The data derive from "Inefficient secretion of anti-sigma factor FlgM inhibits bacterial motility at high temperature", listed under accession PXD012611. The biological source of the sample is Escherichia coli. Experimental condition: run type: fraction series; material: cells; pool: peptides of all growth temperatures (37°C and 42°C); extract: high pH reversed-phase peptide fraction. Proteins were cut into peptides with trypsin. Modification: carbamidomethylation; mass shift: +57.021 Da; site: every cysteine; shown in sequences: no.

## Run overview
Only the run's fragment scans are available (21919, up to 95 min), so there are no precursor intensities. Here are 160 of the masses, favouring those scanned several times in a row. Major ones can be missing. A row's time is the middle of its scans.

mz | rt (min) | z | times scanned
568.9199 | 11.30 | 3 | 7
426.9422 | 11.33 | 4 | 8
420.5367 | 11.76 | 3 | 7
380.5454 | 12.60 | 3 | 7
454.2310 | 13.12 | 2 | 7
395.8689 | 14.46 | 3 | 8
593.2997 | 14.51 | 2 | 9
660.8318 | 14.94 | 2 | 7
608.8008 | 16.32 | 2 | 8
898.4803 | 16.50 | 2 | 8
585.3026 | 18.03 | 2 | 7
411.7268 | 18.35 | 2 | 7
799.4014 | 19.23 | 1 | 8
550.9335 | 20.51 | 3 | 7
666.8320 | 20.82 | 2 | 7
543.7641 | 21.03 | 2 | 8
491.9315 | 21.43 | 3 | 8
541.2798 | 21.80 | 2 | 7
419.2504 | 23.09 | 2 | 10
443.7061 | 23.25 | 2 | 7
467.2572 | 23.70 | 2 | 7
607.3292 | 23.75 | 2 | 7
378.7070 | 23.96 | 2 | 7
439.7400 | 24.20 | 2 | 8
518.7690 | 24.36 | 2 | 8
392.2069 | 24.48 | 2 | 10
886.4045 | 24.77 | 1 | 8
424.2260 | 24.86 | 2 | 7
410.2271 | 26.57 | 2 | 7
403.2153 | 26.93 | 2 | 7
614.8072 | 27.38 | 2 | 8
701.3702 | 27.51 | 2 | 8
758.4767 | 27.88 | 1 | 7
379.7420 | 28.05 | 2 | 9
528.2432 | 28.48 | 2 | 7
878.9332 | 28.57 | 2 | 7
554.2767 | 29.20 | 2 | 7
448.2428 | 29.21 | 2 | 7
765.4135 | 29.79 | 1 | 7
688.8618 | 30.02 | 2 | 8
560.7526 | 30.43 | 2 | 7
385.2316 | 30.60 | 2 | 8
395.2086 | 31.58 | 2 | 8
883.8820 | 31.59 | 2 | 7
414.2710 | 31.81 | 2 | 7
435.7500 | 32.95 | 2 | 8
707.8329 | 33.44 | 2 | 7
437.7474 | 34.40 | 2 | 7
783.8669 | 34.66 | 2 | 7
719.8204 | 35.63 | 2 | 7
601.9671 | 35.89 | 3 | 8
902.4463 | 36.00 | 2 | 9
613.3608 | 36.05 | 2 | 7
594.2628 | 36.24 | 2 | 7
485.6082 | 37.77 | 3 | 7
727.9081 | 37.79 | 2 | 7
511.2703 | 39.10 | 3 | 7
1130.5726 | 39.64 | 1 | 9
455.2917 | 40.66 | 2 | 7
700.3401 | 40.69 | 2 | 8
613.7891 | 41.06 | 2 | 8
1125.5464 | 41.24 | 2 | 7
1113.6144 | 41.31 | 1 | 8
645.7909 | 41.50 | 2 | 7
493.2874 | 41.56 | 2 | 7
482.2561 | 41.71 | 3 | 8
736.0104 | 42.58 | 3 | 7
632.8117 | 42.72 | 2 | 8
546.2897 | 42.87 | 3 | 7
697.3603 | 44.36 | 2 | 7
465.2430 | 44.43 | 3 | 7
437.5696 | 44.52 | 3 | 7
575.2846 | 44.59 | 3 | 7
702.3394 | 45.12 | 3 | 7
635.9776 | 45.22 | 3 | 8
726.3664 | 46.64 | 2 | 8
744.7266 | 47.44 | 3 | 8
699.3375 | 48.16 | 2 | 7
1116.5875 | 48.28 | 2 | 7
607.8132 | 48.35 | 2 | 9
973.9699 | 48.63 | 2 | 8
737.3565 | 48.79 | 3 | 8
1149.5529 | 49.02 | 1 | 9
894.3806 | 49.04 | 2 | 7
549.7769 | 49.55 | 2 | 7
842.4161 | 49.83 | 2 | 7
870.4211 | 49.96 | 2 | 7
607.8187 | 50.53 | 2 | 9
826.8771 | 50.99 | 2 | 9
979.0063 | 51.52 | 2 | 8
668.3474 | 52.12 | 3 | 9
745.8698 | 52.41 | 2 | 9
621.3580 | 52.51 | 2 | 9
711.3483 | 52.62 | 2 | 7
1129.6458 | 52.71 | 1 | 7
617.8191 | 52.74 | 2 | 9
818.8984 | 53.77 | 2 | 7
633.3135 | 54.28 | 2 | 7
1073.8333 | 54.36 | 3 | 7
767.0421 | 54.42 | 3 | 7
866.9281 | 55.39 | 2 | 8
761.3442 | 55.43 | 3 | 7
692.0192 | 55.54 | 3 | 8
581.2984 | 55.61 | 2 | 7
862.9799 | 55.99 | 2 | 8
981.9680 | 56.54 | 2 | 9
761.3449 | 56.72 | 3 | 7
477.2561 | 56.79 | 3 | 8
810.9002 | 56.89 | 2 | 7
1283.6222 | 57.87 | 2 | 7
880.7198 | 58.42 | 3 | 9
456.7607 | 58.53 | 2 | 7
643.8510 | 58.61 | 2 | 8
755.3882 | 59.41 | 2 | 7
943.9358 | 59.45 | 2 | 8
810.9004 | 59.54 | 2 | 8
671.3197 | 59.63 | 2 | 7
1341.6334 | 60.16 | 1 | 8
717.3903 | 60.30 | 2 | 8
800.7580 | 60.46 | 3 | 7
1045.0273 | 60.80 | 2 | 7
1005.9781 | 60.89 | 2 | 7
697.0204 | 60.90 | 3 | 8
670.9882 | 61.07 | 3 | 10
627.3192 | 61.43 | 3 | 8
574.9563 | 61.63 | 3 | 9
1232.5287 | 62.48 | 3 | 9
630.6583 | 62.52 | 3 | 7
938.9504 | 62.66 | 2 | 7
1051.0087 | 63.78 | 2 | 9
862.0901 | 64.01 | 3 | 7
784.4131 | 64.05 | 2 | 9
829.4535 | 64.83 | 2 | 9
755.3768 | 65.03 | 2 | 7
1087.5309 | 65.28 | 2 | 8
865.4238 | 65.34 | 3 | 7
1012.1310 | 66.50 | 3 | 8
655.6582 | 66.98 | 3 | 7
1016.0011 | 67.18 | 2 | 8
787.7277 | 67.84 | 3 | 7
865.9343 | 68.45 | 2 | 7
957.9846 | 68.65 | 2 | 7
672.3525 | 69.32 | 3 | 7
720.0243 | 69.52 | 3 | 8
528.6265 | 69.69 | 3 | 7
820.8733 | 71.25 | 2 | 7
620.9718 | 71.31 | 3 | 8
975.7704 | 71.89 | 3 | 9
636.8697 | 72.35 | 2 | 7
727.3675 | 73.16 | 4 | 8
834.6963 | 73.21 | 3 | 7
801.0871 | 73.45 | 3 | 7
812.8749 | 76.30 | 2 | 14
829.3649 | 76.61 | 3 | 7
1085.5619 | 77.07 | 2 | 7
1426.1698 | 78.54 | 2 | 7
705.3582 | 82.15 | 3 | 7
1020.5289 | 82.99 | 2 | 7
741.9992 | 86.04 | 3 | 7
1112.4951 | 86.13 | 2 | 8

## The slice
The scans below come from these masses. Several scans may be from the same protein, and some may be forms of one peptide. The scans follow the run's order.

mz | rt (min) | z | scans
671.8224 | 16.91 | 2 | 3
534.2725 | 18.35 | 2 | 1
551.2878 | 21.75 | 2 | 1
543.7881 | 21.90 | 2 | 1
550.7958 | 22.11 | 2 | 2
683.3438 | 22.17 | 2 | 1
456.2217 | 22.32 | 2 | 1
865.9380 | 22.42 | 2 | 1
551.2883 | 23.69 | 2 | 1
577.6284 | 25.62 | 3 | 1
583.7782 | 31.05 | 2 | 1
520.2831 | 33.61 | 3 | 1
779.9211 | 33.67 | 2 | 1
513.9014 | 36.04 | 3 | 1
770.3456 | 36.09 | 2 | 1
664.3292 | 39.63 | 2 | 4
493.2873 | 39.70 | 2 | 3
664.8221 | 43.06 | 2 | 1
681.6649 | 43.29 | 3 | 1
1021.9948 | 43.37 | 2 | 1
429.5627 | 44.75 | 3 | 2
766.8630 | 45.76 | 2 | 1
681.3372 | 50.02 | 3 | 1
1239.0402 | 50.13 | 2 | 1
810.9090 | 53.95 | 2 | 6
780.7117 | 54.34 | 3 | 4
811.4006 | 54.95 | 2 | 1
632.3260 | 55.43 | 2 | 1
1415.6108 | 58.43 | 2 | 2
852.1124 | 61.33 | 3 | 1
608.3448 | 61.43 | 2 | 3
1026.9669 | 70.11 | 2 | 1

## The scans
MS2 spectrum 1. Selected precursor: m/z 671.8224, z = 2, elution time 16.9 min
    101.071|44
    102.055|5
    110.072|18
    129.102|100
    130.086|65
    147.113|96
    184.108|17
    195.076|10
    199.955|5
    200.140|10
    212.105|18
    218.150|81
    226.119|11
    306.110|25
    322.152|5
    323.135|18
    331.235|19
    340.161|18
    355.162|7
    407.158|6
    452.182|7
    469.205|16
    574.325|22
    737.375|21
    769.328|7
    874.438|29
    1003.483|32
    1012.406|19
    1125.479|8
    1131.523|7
Best candidate: NPQEHYNELAK
Conf.: 99%
From: Phosphoglucomutase (pgm, P36938)
Peak identities: 147.113 [y(1)]; 218.150 [y(2)]; 331.235 [y(3)]; 574.325 [y(5)]; 737.375 [y(6)]; 874.438 [y(7)]; 1003.483 [y(8)]; 1131.523 [y(9)]; 212.105 [b(2)]; 340.161 [b(3)]; 469.205 [b(4)]; 769.328 [b(6)]; 1012.406 [b(8)]; 1125.479 [b(9)]; 129.102 [y(1)-18]; 130.086 [y(1)-17]; 200.140 [y(2)-18]; 195.076 [b(2)-17]; 322.152 [b(3)-18]; 323.135 [b(3)-17]; 452.182 [b(4)-17]; 184.108 [a(2)]; 226.119 [internal-PQ]; 355.162 [internal-PQE]; 407.158 [internal-YNE]; 101.071 [imm(Q)]; 102.055 [imm(E)]; 110.072 [imm(H)]

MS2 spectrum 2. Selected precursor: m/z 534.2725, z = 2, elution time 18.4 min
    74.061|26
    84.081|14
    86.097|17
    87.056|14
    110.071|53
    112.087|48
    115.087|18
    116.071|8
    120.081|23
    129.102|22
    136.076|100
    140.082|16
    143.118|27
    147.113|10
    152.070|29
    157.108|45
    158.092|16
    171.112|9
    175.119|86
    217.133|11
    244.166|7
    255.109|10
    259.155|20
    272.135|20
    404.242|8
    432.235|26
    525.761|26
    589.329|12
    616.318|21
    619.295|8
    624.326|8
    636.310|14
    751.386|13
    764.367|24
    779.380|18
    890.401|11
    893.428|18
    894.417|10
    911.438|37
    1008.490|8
Best candidate: RFGAPSYNR
Conf.: 99%
From: Phosphoglucomutase (pgm, P36938)
Peak identities: 175.119 [y(1)]; 636.310 [y(5)]; 764.367 [y(7)]; 911.438 [y(8)]; 432.235 [b(4)]; 616.318 [b(6)]; 779.380 [b(7)]; 893.428 [b(8)]; 157.108 [y(1)-18]; 158.092 [y(1)-17]; 272.135 [y(2)-17]; 894.417 [y(8)-17]; 404.242 [a(4)]; 751.386 [a(7)]; 525.761 [parent-17(2+)]; 87.056 [imm(N)]; 112.087 [imm(R-17)]; 120.081 [imm(F)]; 136.076 [imm(Y)]

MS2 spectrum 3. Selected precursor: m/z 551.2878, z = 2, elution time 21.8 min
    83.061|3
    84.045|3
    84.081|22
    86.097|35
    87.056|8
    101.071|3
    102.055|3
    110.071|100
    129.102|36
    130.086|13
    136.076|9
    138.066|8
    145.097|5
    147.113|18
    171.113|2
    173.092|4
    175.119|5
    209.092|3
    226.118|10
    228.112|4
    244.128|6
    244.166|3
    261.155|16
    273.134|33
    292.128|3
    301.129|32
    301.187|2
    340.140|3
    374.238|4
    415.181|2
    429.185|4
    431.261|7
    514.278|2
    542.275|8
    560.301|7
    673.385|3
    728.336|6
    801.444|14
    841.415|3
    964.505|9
Best candidate: HYGALQ[Deamidated]GLNK
Conf.: 99%
From: 2,3-bisphosphoglycerate-dependent phosphoglycerate mutase (gpmA, P62709)
Peak identities: 147.113 [y(1)]; 261.155 [y(2)]; 374.238 [y(3)]; 431.261 [y(4)]; 560.301 [y(5)]; 673.385 [y(6)]; 801.444 [y(8)]; 964.505 [y(9)]; 301.129 [b(2)]; 429.185 [b(4)]; 542.275 [b(5)]; 728.336 [b(7)]; 841.415 [b(8)]; 129.102 [y(1)-18]; 130.086 [y(1)-17]; 244.128 [y(2)-17]; 340.140 [b(3)-18]; 273.134 [a(2)]; 514.278 [a(5)]; 171.113 [internal-GL]; 292.128 [internal-YGA]; 84.081 [imm(K-17)]; 86.097 [imm(L/I)]; 87.056 [imm(N)]; 110.071 [imm(H)]; 136.076 [imm(Y)]

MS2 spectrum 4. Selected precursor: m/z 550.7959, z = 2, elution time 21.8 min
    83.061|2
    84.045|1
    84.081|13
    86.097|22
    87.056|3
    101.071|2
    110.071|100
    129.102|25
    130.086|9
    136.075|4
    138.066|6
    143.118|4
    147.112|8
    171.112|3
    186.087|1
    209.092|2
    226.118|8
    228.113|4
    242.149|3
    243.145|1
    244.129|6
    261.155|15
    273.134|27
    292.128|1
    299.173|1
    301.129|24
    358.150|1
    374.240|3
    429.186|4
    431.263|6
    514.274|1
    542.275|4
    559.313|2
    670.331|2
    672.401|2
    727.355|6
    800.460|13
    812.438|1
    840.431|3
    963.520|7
Relative to scan 3, this peptide measures about 0.98 Da lighter. The peaks in common include that scan's b(2), b(4), b(5), y(1), y(2), y(3) and y(4). Shifted by that mass: scan 3's b(7) to 727.355, b(8) to 840.431, y(5) to 559.313, y(6) to 672.401, y(8) to 800.460.
Best candidate: HYGALQGLNK
Conf.: 99%
From: 2,3-bisphosphoglycerate-dependent phosphoglycerate mutase (gpmA, P62709)
Peak identities: 147.112 [y(1)]; 261.155 [y(2)]; 374.240 [y(3)]; 431.263 [y(4)]; 559.313 [y(5)]; 672.401 [y(6)]; 800.460 [y(8)]; 963.520 [y(9)]; 301.129 [b(2)]; 358.150 [b(3)]; 429.186 [b(4)]; 542.275 [b(5)]; 670.331 [b(6)]; 727.355 [b(7)]; 840.431 [b(8)]; 129.102 [y(1)-18]; 130.086 [y(1)-17]; 243.145 [y(2)-18]; 244.129 [y(2)-17]; 273.134 [a(2)]; 514.274 [a(5)]; 812.438 [a(8)]; 143.118 [internal-GL-28]; 171.112 [internal-GL]; 186.087 [internal-QG]; 242.149 [internal-LQ]; 292.128 [internal-YGA]; 299.173 [internal-LQG]; 84.045 [imm(Q-17)]; 84.081 [imm(K-17)]; 86.097 [imm(L/I)]; 87.056 [imm(N)]; 101.071 [imm(Q)]; 110.071 [imm(H)]; 136.075 [imm(Y)]

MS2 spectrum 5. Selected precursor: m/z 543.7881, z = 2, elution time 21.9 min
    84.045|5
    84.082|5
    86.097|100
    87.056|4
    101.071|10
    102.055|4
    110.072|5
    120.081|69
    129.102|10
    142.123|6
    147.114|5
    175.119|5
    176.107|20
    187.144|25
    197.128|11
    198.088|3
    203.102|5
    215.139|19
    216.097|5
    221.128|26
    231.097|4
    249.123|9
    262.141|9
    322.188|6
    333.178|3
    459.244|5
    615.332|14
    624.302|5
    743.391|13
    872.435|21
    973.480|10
Best candidate: ITEQGVHFR
Conf.: 99%
From: Queuine tRNA-ribosyltransferase (tgt, P0A849)
Peak identities: 175.119 [y(1)]; 322.188 [y(2)]; 459.244 [y(3)]; 615.332 [y(5)]; 743.391 [y(6)]; 872.435 [y(7)]; 973.480 [y(8)]; 215.139 [b(2)]; 197.128 [b(2)-18]; 187.144 [a(2)]; 203.102 [internal-TE-28]; 231.097 [internal-TE]; 84.045 [imm(E-18)]; 86.097 [imm(L/I)]; 101.071 [imm(Q)]; 102.055 [imm(E)]; 110.072 [imm(H)]; 120.081 [imm(F)]

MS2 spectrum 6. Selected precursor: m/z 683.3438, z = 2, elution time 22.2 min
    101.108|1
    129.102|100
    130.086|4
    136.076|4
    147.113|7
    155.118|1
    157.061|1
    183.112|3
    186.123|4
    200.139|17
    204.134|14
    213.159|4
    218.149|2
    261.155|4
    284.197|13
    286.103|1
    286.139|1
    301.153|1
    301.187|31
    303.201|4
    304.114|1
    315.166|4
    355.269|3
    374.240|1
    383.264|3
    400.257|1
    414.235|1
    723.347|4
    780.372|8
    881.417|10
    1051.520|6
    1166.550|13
Best candidate: AKN[Deamidated]GITGPCYVGK
Conf.: 99%
From: Phosphoglucomutase (pgm, P36938)
Peak identities: 147.113 [y(1)]; 204.134 [y(2)]; 303.201 [y(3)]; 723.347 [y(6)]; 780.372 [y(7)]; 881.417 [y(8)]; 1051.520 [y(10)]; 1166.550 [y(11)]; 200.139 [b(2)]; 315.166 [b(3)]; 129.102 [y(1)-18]; 130.086 [y(1)-17]; 186.123 [y(2)-18]; 183.112 [b(2)-17]; 286.139 [internal-N[Deamidated]GI]; 301.153 [internal-KN[Deamidated]G]; 414.235 [internal-KN[Deamidated]GI]; 101.108 [imm(K)]; 136.076 [imm(Y)]

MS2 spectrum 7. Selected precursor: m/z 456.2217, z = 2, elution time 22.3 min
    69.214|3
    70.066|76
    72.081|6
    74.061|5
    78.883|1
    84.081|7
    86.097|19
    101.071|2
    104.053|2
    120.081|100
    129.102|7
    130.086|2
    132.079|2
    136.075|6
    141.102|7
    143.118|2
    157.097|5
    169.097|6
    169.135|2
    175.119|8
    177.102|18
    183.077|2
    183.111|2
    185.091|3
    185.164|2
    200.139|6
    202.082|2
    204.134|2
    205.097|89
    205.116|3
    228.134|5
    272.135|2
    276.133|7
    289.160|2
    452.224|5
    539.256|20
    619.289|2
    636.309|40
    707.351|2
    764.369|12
Compared with scan 2, the neutral mass is about 156.10 Da lighter. The peaks in common include that scan's y(1), y(5) and y(7). Moved by the same mass: scan 2's b(4) to 276.133 (b(3) here).
Best candidate: FGAPSYNR
Conf.: 99%
From: Phosphoglucomutase (pgm, P36938)
Peak identities: 175.119 [y(1)]; 289.160 [y(2)]; 452.224 [y(3)]; 539.256 [y(4)]; 636.309 [y(5)]; 707.351 [y(6)]; 764.369 [y(7)]; 205.097 [b(2)]; 276.133 [b(3)]; 272.135 [y(2)-17]; 177.102 [a(2)]; 141.102 [internal-AP-28]; 157.097 [internal-PS-28]; 169.097 [internal-AP]; 185.091 [internal-PS]; 70.066 [imm(P)]; 120.081 [imm(F)]; 136.075 [imm(Y)]

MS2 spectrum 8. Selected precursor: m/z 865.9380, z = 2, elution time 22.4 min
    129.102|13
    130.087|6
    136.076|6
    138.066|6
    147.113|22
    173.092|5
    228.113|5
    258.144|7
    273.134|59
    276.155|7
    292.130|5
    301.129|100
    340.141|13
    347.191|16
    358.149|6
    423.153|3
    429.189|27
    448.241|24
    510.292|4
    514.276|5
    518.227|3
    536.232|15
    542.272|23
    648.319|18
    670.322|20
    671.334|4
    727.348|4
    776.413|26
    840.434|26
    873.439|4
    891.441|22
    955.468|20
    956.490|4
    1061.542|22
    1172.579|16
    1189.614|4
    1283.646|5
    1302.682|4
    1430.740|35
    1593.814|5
Against scan 3, this peptide measures about 629.30 Da heavier. Shared peaks include scan 3's b(2), b(4), b(5) and y(1). Moved by the same mass: that scan's y(5) to 1189.614 (y(11) here), y(6) to 1302.682 (y(12) here), y(8) to 1430.740 (y(14) here), y(9) to 1593.814 (y(15) here).
Best candidate: HYGALQGLN[Deamidated]KAETAEK
Conf.: 99%
From: 2,3-bisphosphoglycerate-dependent phosphoglycerate mutase (gpmA, P62709)
Peak identities: 147.113 [y(1)]; 276.155 [y(2)]; 347.191 [y(3)]; 448.241 [y(4)]; 648.319 [y(6)]; 776.413 [y(7)]; 891.441 [y(8)]; 1061.542 [y(10)]; 1189.614 [y(11)]; 1302.682 [y(12)]; 1430.740 [y(14)]; 1593.814 [y(15)]; 301.129 [b(2)]; 358.149 [b(3)]; 429.189 [b(4)]; 542.272 [b(5)]; 670.322 [b(6)]; 727.348 [b(7)]; 840.434 [b(8)]; 955.468 [b(9)]; 1283.646 [b(12)]; 129.102 [y(1)-18]; 130.087 [y(1)-17]; 258.144 [y(2)-18]; 873.439 [y(8)-18]; 1172.579 [y(11)-17]; 340.141 [b(3)-18]; 273.134 [a(2)]; 514.276 [a(5)]; 173.092 [internal-TA]; 292.130 [internal-YGA]; 136.076 [imm(Y)]

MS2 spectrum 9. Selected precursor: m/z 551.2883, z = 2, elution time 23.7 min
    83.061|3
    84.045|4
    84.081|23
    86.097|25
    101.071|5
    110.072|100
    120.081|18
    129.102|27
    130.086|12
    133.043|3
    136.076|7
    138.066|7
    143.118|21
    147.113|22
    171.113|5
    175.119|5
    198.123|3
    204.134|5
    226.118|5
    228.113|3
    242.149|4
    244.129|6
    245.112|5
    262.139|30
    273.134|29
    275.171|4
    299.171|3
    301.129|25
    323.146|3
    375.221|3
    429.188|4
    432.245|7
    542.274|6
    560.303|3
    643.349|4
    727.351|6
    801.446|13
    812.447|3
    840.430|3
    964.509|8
Same precursor as scan 3, but 2 min later. A modification may sit on another residue here, which would move the fragments between the two sites. Shared peaks include that scan's b(2), b(4), b(5), y(1), y(5), y(8) and y(9).
Best candidate: HYGALQGLN[Deamidated]K
Conf.: 99%
From: 2,3-bisphosphoglycerate-dependent phosphoglycerate mutase (gpmA, P62709)
Peak identities: 147.113 [y(1)]; 262.139 [y(2)]; 375.221 [y(3)]; 432.245 [y(4)]; 560.303 [y(5)]; 801.446 [y(8)]; 964.509 [y(9)]; 301.129 [b(2)]; 429.188 [b(4)]; 542.274 [b(5)]; 727.351 [b(7)]; 840.430 [b(8)]; 129.102 [y(1)-18]; 130.086 [y(1)-17]; 244.129 [y(2)-18]; 245.112 [y(2)-17]; 273.134 [a(2)]; 143.118 [internal-GL-28]; 171.113 [internal-GL]; 242.149 [internal-LQ]; 299.171 [internal-LQG]; 84.045 [imm(Q-17)]; 84.081 [imm(K-17)]; 86.097 [imm(L/I)]; 101.071 [imm(Q)]; 110.072 [imm(H)]; 136.076 [imm(Y)]

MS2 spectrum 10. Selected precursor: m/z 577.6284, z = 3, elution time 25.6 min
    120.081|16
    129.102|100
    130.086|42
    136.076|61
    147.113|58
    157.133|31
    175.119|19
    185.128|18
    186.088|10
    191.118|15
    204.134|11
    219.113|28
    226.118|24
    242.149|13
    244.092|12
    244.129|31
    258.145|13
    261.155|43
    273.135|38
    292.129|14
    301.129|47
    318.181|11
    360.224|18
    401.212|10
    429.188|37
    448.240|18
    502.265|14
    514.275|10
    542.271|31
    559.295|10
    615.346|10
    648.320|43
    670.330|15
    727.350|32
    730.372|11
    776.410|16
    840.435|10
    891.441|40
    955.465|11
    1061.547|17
The same neutral mass as scan 8, in a different charge state, but 3 min later. Recurring here: that scan's b(8), b(9), y(1), y(4), y(6), y(7), y(8) and y(10).
Best candidate: HYGALQGLN[Deamidated]KAETAEK
Conf.: 99%
From: 2,3-bisphosphoglycerate-dependent phosphoglycerate mutase (gpmA, P62709)
Peak identities: 147.113 [y(1)]; 448.240 [y(4)]; 648.320 [y(6)]; 776.410 [y(7)]; 891.441 [y(8)]; 1061.547 [y(10)]; 301.129 [b(2)]; 429.188 [b(4)]; 542.271 [b(5)]; 670.330 [b(6)]; 727.350 [b(7)]; 840.435 [b(8)]; 955.465 [b(9)]; 129.102 [y(1)-18]; 130.086 [y(1)-17]; 258.145 [y(2)-18]; 273.135 [a(2)]; 514.275 [a(5)]; 157.133 [internal-AL-28]; 185.128 [internal-AL]; 186.088 [internal-QG]; 242.149 [internal-LQ]; 244.129 [internal-N[Deamidated]K]; 292.129 [internal-YGA]; 136.076 [imm(Y)]

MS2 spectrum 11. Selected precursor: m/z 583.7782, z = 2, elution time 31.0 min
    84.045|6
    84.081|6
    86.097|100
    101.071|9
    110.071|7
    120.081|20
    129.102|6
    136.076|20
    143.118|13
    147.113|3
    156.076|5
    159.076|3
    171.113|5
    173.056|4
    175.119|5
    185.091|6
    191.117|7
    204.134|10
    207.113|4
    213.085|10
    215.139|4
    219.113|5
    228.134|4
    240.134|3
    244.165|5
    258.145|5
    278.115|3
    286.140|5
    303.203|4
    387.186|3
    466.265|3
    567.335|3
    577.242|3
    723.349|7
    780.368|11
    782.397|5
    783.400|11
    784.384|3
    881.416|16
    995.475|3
Compared with scan 6, the neutral mass is about 199.13 Da lighter. Shared peaks include that scan's y(1), y(2), y(3), y(6), y(7) and y(8).
Best candidate: N[Deamidated]GITGPCYVGK
Conf.: 95%
From: Phosphoglucomutase (pgm, P36938)
Peak identities: 147.113 [y(1)]; 204.134 [y(2)]; 303.203 [y(3)]; 466.265 [y(4)]; 723.349 [y(6)]; 780.368 [y(7)]; 881.416 [y(8)]; 173.056 [b(2)]; 286.140 [b(3)]; 387.186 [b(4)]; 129.102 [y(1)-18]; 258.145 [a(3)]; 143.118 [internal-GI-28]; 159.076 [internal-TG]; 171.113 [internal-GI]; 215.139 [internal-IT]; 577.242 [internal-PCYVG]; 84.081 [imm(K-17)]; 86.097 [imm(L/I)]; 136.076 [imm(Y)]

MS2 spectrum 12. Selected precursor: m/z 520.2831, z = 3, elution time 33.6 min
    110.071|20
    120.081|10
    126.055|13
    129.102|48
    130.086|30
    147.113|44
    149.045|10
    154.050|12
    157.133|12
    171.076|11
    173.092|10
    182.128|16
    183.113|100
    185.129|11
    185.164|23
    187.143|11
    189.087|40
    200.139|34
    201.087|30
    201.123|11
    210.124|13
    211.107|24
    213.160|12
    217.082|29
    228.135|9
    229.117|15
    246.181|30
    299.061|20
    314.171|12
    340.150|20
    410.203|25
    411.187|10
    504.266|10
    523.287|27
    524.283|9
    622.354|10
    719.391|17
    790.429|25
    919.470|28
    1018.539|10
Best candidate: QVEALVEASKEEVK
Conf.: 99%
From: Methionine--tRNA ligase (metG, Q8X7E7)
Peak identities: 147.113 [y(1)]; 246.181 [y(2)]; 504.266 [y(4)]; 719.391 [y(6)]; 790.429 [y(7)]; 919.470 [y(8)]; 1018.539 [y(9)]; 228.135 [b(2)]; 129.102 [y(1)-18]; 130.086 [y(1)-17]; 210.124 [b(2)-18]; 211.107 [b(2)-17]; 340.150 [b(3)-17]; 410.203 [b(4)-18]; 411.187 [b(4)-17]; 523.287 [b(5)-18]; 622.354 [b(6)-18]; 200.139 [a(2)]; 157.133 [internal-AL-28]; 173.092 [internal-EA-28]; 185.129 [internal-AL]; 185.164 [internal-LV-28]; 201.087 [internal-EA]; 201.123 [internal-VE-28]; 213.160 [internal-LV]; 229.117 [internal-VE]; 314.171 [internal-EAL]

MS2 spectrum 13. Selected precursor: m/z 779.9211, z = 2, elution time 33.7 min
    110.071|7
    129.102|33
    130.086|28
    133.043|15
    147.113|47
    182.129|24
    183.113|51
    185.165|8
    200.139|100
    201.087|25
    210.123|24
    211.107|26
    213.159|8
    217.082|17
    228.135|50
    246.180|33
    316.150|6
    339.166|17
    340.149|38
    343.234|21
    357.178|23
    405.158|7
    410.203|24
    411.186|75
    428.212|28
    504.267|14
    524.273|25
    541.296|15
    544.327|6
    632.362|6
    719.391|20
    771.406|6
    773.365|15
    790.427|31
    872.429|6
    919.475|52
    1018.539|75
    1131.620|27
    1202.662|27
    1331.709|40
The same neutral mass as scan 12, at another charge and at about the same time. Shared peaks include scan 12's b(2), y(1), y(2), y(4), y(6), y(7), y(8) and y(9).
Best candidate: QVEALVEASKEEVK
Conf.: 99%
From: Methionine--tRNA ligase (metG, Q8X7E7)
Peak identities: 147.113 [y(1)]; 246.180 [y(2)]; 504.267 [y(4)]; 632.362 [y(5)]; 719.391 [y(6)]; 790.427 [y(7)]; 919.475 [y(8)]; 1018.539 [y(9)]; 1131.620 [y(10)]; 1202.662 [y(11)]; 1331.709 [y(12)]; 228.135 [b(2)]; 357.178 [b(3)]; 428.212 [b(4)]; 541.296 [b(5)]; 129.102 [y(1)-18]; 130.086 [y(1)-17]; 210.123 [b(2)-18]; 211.107 [b(2)-17]; 339.166 [b(3)-18]; 340.149 [b(3)-17]; 410.203 [b(4)-18]; 411.186 [b(4)-17]; 524.273 [b(5)-17]; 200.139 [a(2)]; 771.406 [parent-17(2+)]; 185.165 [internal-LV-28]; 201.087 [internal-EA]; 213.159 [internal-LV]

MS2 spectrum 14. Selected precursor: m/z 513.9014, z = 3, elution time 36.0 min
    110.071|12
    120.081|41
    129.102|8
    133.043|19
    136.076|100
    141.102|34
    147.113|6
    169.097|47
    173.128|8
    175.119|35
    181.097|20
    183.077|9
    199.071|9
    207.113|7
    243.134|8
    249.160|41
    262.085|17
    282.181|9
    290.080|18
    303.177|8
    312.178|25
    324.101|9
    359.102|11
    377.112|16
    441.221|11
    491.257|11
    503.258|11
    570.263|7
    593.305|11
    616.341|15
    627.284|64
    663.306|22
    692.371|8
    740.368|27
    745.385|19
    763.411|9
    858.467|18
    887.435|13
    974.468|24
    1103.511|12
Best candidate: IYCESFLGEEHR
Conf.: 99%
From: Phosphoglucomutase (pgm, P36938)
Peak identities: 175.119 [y(1)]; 312.178 [y(2)]; 441.221 [y(3)]; 570.263 [y(4)]; 627.284 [y(5)]; 740.368 [y(6)]; 887.435 [y(7)]; 974.468 [y(8)]; 1103.511 [y(9)]; 249.160 [a(2)]; 262.085 [internal-CE-28]; 290.080 [internal-CE]; 324.101 [internal-YC]; 359.102 [internal-CES-18]; 377.112 [internal-CES]; 110.071 [imm(H)]; 120.081 [imm(F)]; 133.043 [imm(C(cam))]; 136.076 [imm(Y)]

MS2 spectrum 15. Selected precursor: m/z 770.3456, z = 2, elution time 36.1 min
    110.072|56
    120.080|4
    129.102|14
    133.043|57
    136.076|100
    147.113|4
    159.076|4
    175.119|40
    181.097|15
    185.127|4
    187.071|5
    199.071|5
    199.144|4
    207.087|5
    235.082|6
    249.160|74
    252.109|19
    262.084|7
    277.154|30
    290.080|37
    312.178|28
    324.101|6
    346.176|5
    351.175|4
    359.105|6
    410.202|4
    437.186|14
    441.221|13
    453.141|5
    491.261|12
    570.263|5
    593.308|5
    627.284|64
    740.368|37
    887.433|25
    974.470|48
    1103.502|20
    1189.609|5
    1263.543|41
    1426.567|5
The same neutral mass as scan 14, in a different charge state and at about the same time. Shared peaks include scan 14's y(2), y(3), y(4), y(5), y(6), y(7), y(8) and y(9).
Best candidate: IYCESFLGEEHR
Conf.: 99%
From: Phosphoglucomutase (pgm, P36938)
Peak identities: 175.119 [y(1)]; 312.178 [y(2)]; 441.221 [y(3)]; 570.263 [y(4)]; 627.284 [y(5)]; 740.368 [y(6)]; 887.433 [y(7)]; 974.470 [y(8)]; 1103.502 [y(9)]; 1263.543 [y(10)]; 277.154 [b(2)]; 437.186 [b(3)]; 249.160 [a(2)]; 159.076 [internal-GE-28]; 187.071 [internal-GE]; 262.084 [internal-CE-28]; 290.080 [internal-CE]; 324.101 [internal-YC]; 453.141 [internal-YCE]; 110.072 [imm(H)]; 120.080 [imm(F)]; 133.043 [imm(C(cam))]; 136.076 [imm(Y)]

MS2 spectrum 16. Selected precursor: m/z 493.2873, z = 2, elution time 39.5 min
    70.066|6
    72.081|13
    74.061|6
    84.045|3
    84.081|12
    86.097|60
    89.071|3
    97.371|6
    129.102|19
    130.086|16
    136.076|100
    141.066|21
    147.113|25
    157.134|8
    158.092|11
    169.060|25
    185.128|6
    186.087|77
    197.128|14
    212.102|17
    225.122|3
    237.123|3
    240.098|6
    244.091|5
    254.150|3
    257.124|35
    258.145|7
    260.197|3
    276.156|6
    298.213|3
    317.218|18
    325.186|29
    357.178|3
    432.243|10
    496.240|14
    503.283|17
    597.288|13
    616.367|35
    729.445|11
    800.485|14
Best candidate: ANALLADGLK
Conf.: 99%
From: Phosphoglucomutase (pgm, P36938)
Peak identities: 147.113 [y(1)]; 260.197 [y(2)]; 317.218 [y(3)]; 432.243 [y(4)]; 503.283 [y(5)]; 616.367 [y(6)]; 729.445 [y(7)]; 800.485 [y(8)]; 186.087 [b(2)]; 257.124 [b(3)]; 129.102 [y(1)-18]; 130.086 [y(1)-17]; 169.060 [b(2)-17]; 240.098 [b(3)-17]; 158.092 [a(2)]; 157.134 [internal-AL-28]; 185.128 [internal-AL]; 244.091 [internal-ADG]; 298.213 [internal-ALL]; 357.178 [internal-LADG]; 84.081 [imm(K-17)]; 86.097 [imm(L/I)]

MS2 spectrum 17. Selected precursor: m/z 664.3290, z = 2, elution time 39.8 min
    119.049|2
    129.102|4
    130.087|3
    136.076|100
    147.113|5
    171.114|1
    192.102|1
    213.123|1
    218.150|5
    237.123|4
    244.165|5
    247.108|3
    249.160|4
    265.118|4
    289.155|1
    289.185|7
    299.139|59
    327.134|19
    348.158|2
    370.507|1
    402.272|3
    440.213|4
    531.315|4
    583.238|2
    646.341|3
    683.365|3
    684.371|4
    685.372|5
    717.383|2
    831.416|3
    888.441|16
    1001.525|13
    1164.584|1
Best candidate: YYLGNADEIAAK
Conf.: 99%
From: 2,3-bisphosphoglycerate-dependent phosphoglycerate mutase (gpmA, P62709)
Peak identities: 147.113 [y(1)]; 218.150 [y(2)]; 289.185 [y(3)]; 402.272 [y(4)]; 531.315 [y(5)]; 646.341 [y(6)]; 717.383 [y(7)]; 831.416 [y(8)]; 888.441 [y(9)]; 1001.525 [y(10)]; 1164.584 [y(11)]; 327.134 [b(2)]; 440.213 [b(3)]; 129.102 [y(1)-18]; 130.087 [y(1)-17]; 299.139 [a(2)]; 171.114 [internal-LG]; 136.076 [imm(Y)]

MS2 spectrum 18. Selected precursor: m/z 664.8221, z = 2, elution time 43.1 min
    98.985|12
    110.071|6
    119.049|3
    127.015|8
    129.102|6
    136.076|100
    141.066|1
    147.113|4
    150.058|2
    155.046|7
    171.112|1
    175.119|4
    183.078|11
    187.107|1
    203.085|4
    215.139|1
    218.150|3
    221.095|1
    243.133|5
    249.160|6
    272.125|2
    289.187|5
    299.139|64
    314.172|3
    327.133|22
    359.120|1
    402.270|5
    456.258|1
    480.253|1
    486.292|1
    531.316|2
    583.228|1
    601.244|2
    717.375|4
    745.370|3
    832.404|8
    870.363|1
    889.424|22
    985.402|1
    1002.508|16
Against scan 17, this peptide measures about 0.99 Da heavier. Shared peaks include scan 17's b(2), y(1), y(2), y(3), y(4), y(5) and y(7). Moved by the same mass: that scan's y(8) to 832.404, y(9) to 889.424, y(10) to 1002.508.
Best candidate: YYLGN[Deamidated]ADEIAAK
Conf.: 99%
From: 2,3-bisphosphoglycerate-dependent phosphoglycerate mutase (gpmA, P62709)
Peak identities: 147.113 [y(1)]; 218.150 [y(2)]; 289.187 [y(3)]; 402.270 [y(4)]; 531.316 [y(5)]; 717.375 [y(7)]; 832.404 [y(8)]; 889.424 [y(9)]; 1002.508 [y(10)]; 327.133 [b(2)]; 129.102 [y(1)-18]; 299.139 [a(2)]; 171.112 [internal-LG]; 215.139 [internal-EI-28]; 243.133 [internal-EI]; 314.172 [internal-EIA]; 359.120 [internal-GN[Deamidated]AD]; 136.076 [imm(Y)]

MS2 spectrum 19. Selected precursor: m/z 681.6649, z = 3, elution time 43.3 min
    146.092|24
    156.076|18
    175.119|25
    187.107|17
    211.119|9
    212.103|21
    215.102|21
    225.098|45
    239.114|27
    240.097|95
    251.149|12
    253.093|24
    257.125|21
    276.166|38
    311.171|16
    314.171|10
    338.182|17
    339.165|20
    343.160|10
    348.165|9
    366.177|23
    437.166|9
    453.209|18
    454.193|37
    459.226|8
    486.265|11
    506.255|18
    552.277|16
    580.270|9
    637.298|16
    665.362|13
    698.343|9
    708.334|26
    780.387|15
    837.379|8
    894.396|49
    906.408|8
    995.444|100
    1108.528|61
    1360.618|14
Best candidate: QQVDVIN[Deamidated]HLTGEAMTETR
Conf.: 95%
From: Glyoxalase ElbB (elbB, P0ABU5)
Peak identities: 175.119 [y(1)]; 276.166 [y(2)]; 506.255 [y(4)]; 637.298 [y(5)]; 708.334 [y(6)]; 837.379 [y(7)]; 894.396 [y(8)]; 995.444 [y(9)]; 1108.528 [y(10)]; 1360.618 [y(12)]; 257.125 [b(2)]; 239.114 [b(2)-18]; 240.097 [b(2)-17]; 338.182 [b(3)-18]; 339.165 [b(3)-17]; 453.209 [b(4)-18]; 454.193 [b(4)-17]; 552.277 [b(5)-18]; 665.362 [b(6)-18]; 780.387 [b(7)-18]; 459.226 [b(8)-18(2+)]; 187.107 [internal-VD-28]; 215.102 [internal-VD]; 225.098 [internal-N[Deamidated]H-28]; 251.149 [internal-HL]; 253.093 [internal-N[Deamidated]H]; 314.171 [internal-VDV]; 343.160 [internal-QVD]; 366.177 [internal-IN[Deamidated]H]

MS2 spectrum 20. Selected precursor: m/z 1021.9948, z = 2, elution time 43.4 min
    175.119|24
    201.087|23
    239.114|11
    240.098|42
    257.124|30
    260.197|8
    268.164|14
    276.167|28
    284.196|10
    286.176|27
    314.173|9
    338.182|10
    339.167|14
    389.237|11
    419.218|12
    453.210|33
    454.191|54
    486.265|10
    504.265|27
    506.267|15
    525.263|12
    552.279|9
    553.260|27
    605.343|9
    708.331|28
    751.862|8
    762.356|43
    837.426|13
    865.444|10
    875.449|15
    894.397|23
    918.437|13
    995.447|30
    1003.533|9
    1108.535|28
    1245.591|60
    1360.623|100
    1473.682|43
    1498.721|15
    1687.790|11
Same neutral mass as scan 19, at another charge and at about the same time. Recurring here: that scan's b(2), y(1), y(2), y(6), y(8), y(9), y(10) and y(12).
Best candidate: QQVDVIN[Deamidated]HLTGEAMTETR
Conf.: 99%
From: Glyoxalase ElbB (elbB, P0ABU5)
Peak identities: 175.119 [y(1)]; 276.167 [y(2)]; 708.331 [y(6)]; 894.397 [y(8)]; 995.447 [y(9)]; 1108.535 [y(10)]; 1245.591 [y(11)]; 1360.623 [y(12)]; 1473.682 [y(13)]; 1687.790 [y(15)]; 257.124 [b(2)]; 239.114 [b(2)-18]; 240.098 [b(2)-17]; 338.182 [b(3)-18]; 339.167 [b(3)-17]; 453.210 [b(4)-18]; 454.191 [b(4)-17]; 552.279 [b(5)-18]; 553.260 [b(5)-17]; 918.437 [b(8)-17]; 201.087 [internal-EA]; 314.173 [internal-VDV]

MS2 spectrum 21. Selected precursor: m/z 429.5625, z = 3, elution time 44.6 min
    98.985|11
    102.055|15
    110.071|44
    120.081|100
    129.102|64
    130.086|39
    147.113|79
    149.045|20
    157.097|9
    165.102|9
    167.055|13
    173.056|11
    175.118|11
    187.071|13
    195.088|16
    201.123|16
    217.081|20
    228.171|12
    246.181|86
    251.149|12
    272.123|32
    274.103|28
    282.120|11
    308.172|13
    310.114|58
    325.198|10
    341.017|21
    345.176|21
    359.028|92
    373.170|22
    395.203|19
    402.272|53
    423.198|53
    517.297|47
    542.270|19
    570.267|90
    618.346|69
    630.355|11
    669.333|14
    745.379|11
Best candidate: N[Deamidated]GHLFVTDGVVK
Conf.: 95%
From: Queuine tRNA-ribosyltransferase (tgt, P0A849)
Peak identities: 147.113 [y(1)]; 246.181 [y(2)]; 402.272 [y(4)]; 517.297 [y(5)]; 618.346 [y(6)]; 173.056 [b(2)]; 310.114 [b(3)]; 423.198 [b(4)]; 570.267 [b(5)]; 669.333 [b(6)]; 129.102 [y(1)-18]; 130.086 [y(1)-17]; 228.171 [y(2)-18]; 282.120 [a(3)]; 395.203 [a(4)]; 542.270 [a(5)]; 157.097 [internal-GV]; 195.088 [internal-GH]; 201.123 [internal-VT]; 217.081 [internal-TD]; 251.149 [internal-HL]; 272.123 [internal-DGV]; 274.103 [internal-TDG]; 308.172 [internal-GHL]; 373.170 [internal-VTDG]; 110.071 [imm(H)]; 120.081 [imm(F)]

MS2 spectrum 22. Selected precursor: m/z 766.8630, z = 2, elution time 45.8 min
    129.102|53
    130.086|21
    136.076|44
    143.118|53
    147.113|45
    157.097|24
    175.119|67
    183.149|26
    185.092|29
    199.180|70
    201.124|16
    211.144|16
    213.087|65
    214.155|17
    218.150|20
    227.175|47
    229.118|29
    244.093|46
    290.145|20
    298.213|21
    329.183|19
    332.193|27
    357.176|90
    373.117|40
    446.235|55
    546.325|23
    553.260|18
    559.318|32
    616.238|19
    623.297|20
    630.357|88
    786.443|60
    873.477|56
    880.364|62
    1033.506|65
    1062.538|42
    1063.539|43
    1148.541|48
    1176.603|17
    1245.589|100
Best candidate: VGMPDCSGVALGVDR
Conf.: 99%
From: Elongation factor P--(R)-beta-lysine ligase (epmA, P0A8N9)
Peak identities: 175.119 [y(1)]; 290.145 [y(2)]; 446.235 [y(4)]; 559.318 [y(5)]; 630.357 [y(6)]; 786.443 [y(8)]; 873.477 [y(9)]; 1033.506 [y(10)]; 1148.541 [y(11)]; 1245.589 [y(12)]; 623.297 [y(12)(2+)]; 157.097 [b(2)]; 129.102 [a(2)]; 185.092 [internal-PD-28]; 213.087 [internal-PD]; 373.117 [internal-PDC]; 616.238 [internal-PDCSGV]

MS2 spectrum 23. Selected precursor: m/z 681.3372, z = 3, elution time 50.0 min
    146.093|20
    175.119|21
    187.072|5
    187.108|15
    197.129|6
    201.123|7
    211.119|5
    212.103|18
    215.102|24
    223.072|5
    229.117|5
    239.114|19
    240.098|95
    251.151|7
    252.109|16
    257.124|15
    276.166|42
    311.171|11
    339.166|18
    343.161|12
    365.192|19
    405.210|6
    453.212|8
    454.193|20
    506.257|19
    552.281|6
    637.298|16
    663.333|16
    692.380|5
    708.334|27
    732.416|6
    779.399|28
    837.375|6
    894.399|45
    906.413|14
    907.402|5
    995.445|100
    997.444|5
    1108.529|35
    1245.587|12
Relative to scan 19, this peptide measures about 0.98 Da lighter. Recurring here: scan 19's y(2), y(4), y(5), y(6), y(7), y(8), y(9) and y(10).
Best candidate: QQVDVINHLTGEAMTETR
Conf.: 99%
From: Glyoxalase ElbB (elbB, P0ABU5)
Peak identities: 175.119 [y(1)]; 276.166 [y(2)]; 405.210 [y(3)]; 506.257 [y(4)]; 637.298 [y(5)]; 708.334 [y(6)]; 837.375 [y(7)]; 894.399 [y(8)]; 995.445 [y(9)]; 1108.529 [y(10)]; 1245.587 [y(11)]; 257.124 [b(2)]; 239.114 [b(2)-18]; 240.098 [b(2)-17]; 339.166 [b(3)-17]; 453.212 [b(4)-18]; 454.193 [b(4)-17]; 552.281 [b(5)-18]; 779.399 [b(7)-18]; 187.072 [internal-GE]; 187.108 [internal-VD-28]; 215.102 [internal-VD]; 251.151 [internal-HL]; 252.109 [internal-NH]; 343.161 [internal-QVD]; 365.192 [internal-INH]

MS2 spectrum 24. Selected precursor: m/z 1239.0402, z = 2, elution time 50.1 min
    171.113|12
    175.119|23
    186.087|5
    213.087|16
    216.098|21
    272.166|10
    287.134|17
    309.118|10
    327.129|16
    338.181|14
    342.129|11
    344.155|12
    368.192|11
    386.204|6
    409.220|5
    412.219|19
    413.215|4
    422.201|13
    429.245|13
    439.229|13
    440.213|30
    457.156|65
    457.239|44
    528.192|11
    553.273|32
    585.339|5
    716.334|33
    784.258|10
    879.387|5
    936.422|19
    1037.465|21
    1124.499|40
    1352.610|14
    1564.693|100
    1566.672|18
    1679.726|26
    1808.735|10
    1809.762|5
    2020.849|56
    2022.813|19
Best candidate: GLTNAPDEDPDDLSTGYYGSAYR
Conf.: 99%
From: Probable 9-O-acetyl-N-acetylneuraminic acid deacetylase (nanS, P39370)
Peak identities: 175.119 [y(1)]; 338.181 [y(2)]; 409.220 [y(3)]; 553.273 [y(5)]; 716.334 [y(6)]; 879.387 [y(7)]; 936.422 [y(8)]; 1037.465 [y(9)]; 1124.499 [y(10)]; 1352.610 [y(12)]; 1564.693 [y(14)]; 1679.726 [y(15)]; 1808.735 [y(16)]; 2020.849 [y(18)]; 171.113 [b(2)]; 386.204 [b(4)]; 457.239 [b(5)]; 368.192 [b(4)-18]; 439.229 [b(5)-18]; 440.213 [b(5)-17]; 429.245 [a(5)]; 186.087 [internal-NA]; 213.087 [internal-PD]; 216.098 [internal-TN]; 287.134 [internal-TNA]; 342.129 [internal-PDE]; 457.156 [internal-PDED]

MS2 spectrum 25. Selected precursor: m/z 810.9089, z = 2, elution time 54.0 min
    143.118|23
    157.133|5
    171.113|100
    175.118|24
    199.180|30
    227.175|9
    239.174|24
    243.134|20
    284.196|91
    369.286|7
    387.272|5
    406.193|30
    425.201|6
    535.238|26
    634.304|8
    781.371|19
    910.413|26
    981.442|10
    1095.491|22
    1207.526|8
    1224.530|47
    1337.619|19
Best candidate: VALIENAEFVEGSDK
Conf.: 99%
From: Methionine--tRNA ligase (metG, Q8X7E7)
Peak identities: 406.193 [y(4)]; 535.238 [y(5)]; 634.304 [y(6)]; 781.371 [y(7)]; 910.413 [y(8)]; 981.442 [y(9)]; 1095.491 [y(10)]; 1224.530 [y(11)]; 1337.619 [y(12)]; 171.113 [b(2)]; 284.196 [b(3)]; 143.118 [a(2)]; 199.180 [internal-LI-28]; 227.175 [internal-LI]; 243.134 [internal-IE]

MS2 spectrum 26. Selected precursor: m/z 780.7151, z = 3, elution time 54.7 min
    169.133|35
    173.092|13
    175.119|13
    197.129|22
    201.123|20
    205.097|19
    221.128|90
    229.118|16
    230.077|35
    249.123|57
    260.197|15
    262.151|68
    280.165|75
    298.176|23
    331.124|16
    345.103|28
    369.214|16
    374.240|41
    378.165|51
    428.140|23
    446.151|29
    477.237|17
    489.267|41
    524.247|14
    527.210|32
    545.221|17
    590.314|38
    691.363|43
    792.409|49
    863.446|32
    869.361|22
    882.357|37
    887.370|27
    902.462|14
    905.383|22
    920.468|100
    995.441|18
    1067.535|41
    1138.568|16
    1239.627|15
Best candidate: none found

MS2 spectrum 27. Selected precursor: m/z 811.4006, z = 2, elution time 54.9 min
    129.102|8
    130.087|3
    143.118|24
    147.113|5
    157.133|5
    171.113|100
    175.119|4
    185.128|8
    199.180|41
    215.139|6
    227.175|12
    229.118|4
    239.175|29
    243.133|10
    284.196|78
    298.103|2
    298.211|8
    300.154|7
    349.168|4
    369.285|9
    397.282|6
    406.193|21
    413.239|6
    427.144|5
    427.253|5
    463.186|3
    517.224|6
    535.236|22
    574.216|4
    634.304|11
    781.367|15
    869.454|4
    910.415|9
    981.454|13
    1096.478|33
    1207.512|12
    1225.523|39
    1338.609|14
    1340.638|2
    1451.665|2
Relative to scan 25, the neutral mass is about 0.98 Da heavier. The peaks in common include that scan's b(2), b(3), y(4), y(5), y(6), y(7), y(8) and y(9). Moved by the same mass: that scan's y(10) to 1096.478, y(11) to 1225.523, y(12) to 1338.609.
Best candidate: VALIEN[Deamidated]AEFVEGSDK
Conf.: 99%
From: Methionine--tRNA ligase (metG, Q8X7E7)
Peak identities: 147.113 [y(1)]; 349.168 [y(3)]; 406.193 [y(4)]; 535.236 [y(5)]; 634.304 [y(6)]; 781.367 [y(7)]; 910.415 [y(8)]; 981.454 [y(9)]; 1096.478 [y(10)]; 1225.523 [y(11)]; 1338.609 [y(12)]; 171.113 [b(2)]; 284.196 [b(3)]; 397.282 [b(4)]; 129.102 [y(1)-18]; 130.087 [y(1)-17]; 517.224 [y(5)-18]; 1207.512 [y(11)-18]; 143.118 [a(2)]; 369.285 [a(4)]; 157.133 [internal-AL-28]; 185.128 [internal-AL]; 199.180 [internal-LI-28]; 215.139 [internal-IE-28]; 227.175 [internal-LI]; 229.118 [internal-VE]; 243.133 [internal-IE]; 298.211 [internal-ALI]; 427.253 [internal-ALIE]; 463.186 [internal-N[Deamidated]AEF]

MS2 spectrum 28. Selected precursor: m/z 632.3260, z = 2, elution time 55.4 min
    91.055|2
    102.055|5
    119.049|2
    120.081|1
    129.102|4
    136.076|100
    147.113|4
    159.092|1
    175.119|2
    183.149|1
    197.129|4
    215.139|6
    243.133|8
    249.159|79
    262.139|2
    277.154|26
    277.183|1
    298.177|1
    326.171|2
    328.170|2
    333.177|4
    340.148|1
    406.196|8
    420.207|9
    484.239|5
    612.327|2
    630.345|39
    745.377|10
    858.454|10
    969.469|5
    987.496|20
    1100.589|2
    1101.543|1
Best candidate: YLEIDPLSADK
Conf.: 99%
From: Elongation factor P--(R)-beta-lysine ligase (epmA, P0A8N9)
Peak identities: 147.113 [y(1)]; 262.139 [y(2)]; 333.177 [y(3)]; 420.207 [y(4)]; 630.345 [y(6)]; 745.377 [y(7)]; 858.454 [y(8)]; 987.496 [y(9)]; 1100.589 [y(10)]; 277.154 [b(2)]; 406.196 [b(3)]; 129.102 [y(1)-18]; 249.159 [a(2)]; 215.139 [internal-LE-28]; 243.133 [internal-LE]; 298.177 [internal-PLS]; 326.171 [internal-IDP]; 484.239 [internal-PLSAD]; 102.055 [imm(E)]; 136.076 [imm(Y)]

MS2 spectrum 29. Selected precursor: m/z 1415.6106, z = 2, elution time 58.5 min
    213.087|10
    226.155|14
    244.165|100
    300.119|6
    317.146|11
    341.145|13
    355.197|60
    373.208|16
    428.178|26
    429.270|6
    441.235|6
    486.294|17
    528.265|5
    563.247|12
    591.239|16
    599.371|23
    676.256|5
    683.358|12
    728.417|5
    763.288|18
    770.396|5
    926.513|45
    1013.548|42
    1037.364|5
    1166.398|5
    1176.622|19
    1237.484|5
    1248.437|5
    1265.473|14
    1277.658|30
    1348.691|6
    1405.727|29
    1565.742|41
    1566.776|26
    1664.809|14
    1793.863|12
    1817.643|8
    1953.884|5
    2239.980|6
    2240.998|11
Best candidate: SPDQYGDNCEVCGATYSPTELIEPK
Conf.: 99%
From: Methionine--tRNA ligase (metG, Q8X7E7)
Peak identities: 244.165 [y(2)]; 373.208 [y(3)]; 486.294 [y(4)]; 599.371 [y(5)]; 728.417 [y(6)]; 926.513 [y(8)]; 1013.548 [y(9)]; 1176.622 [y(10)]; 1277.658 [y(11)]; 1348.691 [y(12)]; 1405.727 [y(13)]; 1565.742 [y(14)]; 1664.809 [y(15)]; 1793.863 [y(16)]; 1953.884 [y(17)]; 2239.980 [y(20)]; 300.119 [b(3)]; 428.178 [b(4)]; 591.239 [b(5)]; 763.288 [b(7)]; 1037.364 [b(9)]; 1166.398 [b(10)]; 1265.473 [b(11)]; 1817.643 [b(16)]; 226.155 [y(2)-18]; 355.197 [y(3)-18]; 1248.437 [b(11)-17]; 563.247 [a(5)]; 1237.484 [a(11)]; 213.087 [internal-PD]; 341.145 [internal-PDQ]; 441.235 [internal-PTEL]; 676.256 [internal-PDQYGD]; 683.358 [internal-PTELIE]; 2240.998 [y(20) iso1]

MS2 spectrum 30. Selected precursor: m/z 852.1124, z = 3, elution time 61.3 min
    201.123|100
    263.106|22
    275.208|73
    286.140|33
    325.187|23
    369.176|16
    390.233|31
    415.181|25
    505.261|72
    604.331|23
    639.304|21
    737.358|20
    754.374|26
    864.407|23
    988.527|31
Best candidate: TVN[Deamidated]GLEPVQQGEITVDGIVVN[Deamidated]DKK
Conf.: 75%
Not ruled out: something else, probability 25%
From: Glutamate/aspartate import ATP-binding protein GltL (gltL, P0AAG4), if the peptide is right
Peak identities: 275.208 [y(2)]; 390.233 [y(3)]; 505.261 [y(4)]; 604.331 [y(5)]; 988.527 [y(9)]; 201.123 [b(2)]; 286.140 [internal-N[Deamidated]GL]; 325.187 [internal-PVQ]; 415.181 [internal-N[Deamidated]GLE]

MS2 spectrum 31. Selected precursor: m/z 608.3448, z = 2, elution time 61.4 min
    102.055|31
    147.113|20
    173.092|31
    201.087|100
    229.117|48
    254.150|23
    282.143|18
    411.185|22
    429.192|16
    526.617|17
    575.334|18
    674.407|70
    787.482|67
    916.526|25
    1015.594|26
Best candidate: EAVEIVSEVLK
Conf.: 99%
From: Phosphoglucomutase (pgm, P36938)
Peak identities: 147.113 [y(1)]; 575.334 [y(5)]; 674.407 [y(6)]; 787.482 [y(7)]; 916.526 [y(8)]; 1015.594 [y(9)]; 201.087 [b(2)]; 429.192 [b(4)]; 282.143 [b(3)-18]; 411.185 [b(4)-18]; 102.055 [a(1)]; 173.092 [a(2)]; 229.117 [internal-VE]

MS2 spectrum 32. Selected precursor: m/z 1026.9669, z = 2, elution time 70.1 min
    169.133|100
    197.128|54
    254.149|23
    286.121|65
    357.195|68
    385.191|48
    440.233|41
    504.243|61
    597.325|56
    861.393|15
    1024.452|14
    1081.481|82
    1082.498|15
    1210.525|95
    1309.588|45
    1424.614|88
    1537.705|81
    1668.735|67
Best candidate: MGPVMLDVEGYELDAEER
Conf.: 99%
From: Beta-hexosaminidase (nagZ, P58067)
Peak identities: 504.243 [y(4)]; 861.393 [y(7)]; 1024.452 [y(8)]; 1081.481 [y(9)]; 1210.525 [y(10)]; 1309.588 [y(11)]; 1424.614 [y(12)]; 1537.705 [y(13)]; 1668.735 [y(14)]; 286.121 [b(3)]; 385.191 [b(4)]; 357.195 [a(4)]; 169.133 [internal-PV-28]; 197.128 [internal-PV]; 254.149 [internal-GPV]

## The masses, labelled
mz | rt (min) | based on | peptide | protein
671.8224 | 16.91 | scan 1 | NPQEHYNELAK | pgm
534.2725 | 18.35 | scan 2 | RFGAPSYNR | pgm
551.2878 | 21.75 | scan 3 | HYGALQ[Deamidated]GLNK | gpmA
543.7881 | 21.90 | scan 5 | ITEQGVHFR | tgt
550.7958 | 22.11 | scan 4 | HYGALQGLNK | gpmA
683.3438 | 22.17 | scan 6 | AKN[Deamidated]GITGPCYVGK | pgm
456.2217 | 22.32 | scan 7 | FGAPSYNR | pgm
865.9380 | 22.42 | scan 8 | HYGALQGLN[Deamidated]KAETAEK | gpmA
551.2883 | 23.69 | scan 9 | HYGALQGLN[Deamidated]K | gpmA
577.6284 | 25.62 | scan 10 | HYGALQGLN[Deamidated]KAETAEK | gpmA
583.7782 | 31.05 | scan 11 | N[Deamidated]GITGPCYVGK | pgm
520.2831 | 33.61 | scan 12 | QVEALVEASKEEVK | metG
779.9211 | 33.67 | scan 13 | QVEALVEASKEEVK | metG
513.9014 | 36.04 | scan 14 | IYCESFLGEEHR | pgm
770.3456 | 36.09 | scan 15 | IYCESFLGEEHR | pgm
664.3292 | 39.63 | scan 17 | YYLGNADEIAAK | gpmA
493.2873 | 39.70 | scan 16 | ANALLADGLK | pgm
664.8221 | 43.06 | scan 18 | YYLGN[Deamidated]ADEIAAK | gpmA
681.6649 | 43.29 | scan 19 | QQVDVIN[Deamidated]HLTGEAMTETR | elbB
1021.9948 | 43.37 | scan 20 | QQVDVIN[Deamidated]HLTGEAMTETR | elbB
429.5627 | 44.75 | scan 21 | N[Deamidated]GHLFVTDGVVK | tgt
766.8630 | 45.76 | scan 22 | VGMPDCSGVALGVDR | epmA
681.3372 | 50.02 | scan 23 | QQVDVINHLTGEAMTETR | elbB
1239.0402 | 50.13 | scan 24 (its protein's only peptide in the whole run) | GLTNAPDEDPDDLSTGYYGSAYR | nanS (rests on one peptide)
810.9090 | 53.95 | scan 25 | VALIENAEFVEGSDK | metG
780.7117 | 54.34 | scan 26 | unlabelled | -
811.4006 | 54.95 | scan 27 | VALIEN[Deamidated]AEFVEGSDK | metG
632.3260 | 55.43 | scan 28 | YLEIDPLSADK | epmA
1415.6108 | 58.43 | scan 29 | SPDQYGDNCEVCGATYSPTELIEPK | metG
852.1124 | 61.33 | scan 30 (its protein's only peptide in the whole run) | TVN[Deamidated]GLEPVQQGEITVDGIVVN[Deamidated]DKK (uncertain) | gltL, if the peptide is right (rests on one peptide)
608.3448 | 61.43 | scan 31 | EAVEIVSEVLK | pgm
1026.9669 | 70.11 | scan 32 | MGPVMLDVEGYELDAEER | nagZ

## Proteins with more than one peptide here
- Scans 1, 2, 6, 7, 11, 14, 15, 16 and 31: 8 peptides of Phosphoglucomutase (pgm, P36938). These scans cover residues 73-85, 177-186, 428-447, 517-528 and 534-544 of its 546 residues.
- Scans 3, 4, 8, 9, 10, 17 and 18: 3 peptides of 2,3-bisphosphoglycerate-dependent phosphoglycerate mutase (gpmA, P62709). These scans cover residues 91-106 and 228-239 of its 250 residues.
- Scans 5 and 21: 2 peptides of Queuine tRNA-ribosyltransferase (tgt, P0A849). These scans cover residues 104-112 and 274-285 of its 375 residues.
- Scans 12, 13, 25, 27 and 29: 3 peptides of Methionine--tRNA ligase (metG, Q8X7E7). These scans cover residues 151-175, 539-552 and 583-597 of its 677 residues.
- Scans 22 and 28: 2 peptides of Elongation factor P--(R)-beta-lysine ligase (epmA, P0A8N9). These scans cover residues 156-166 and 289-303 of its 325 residues.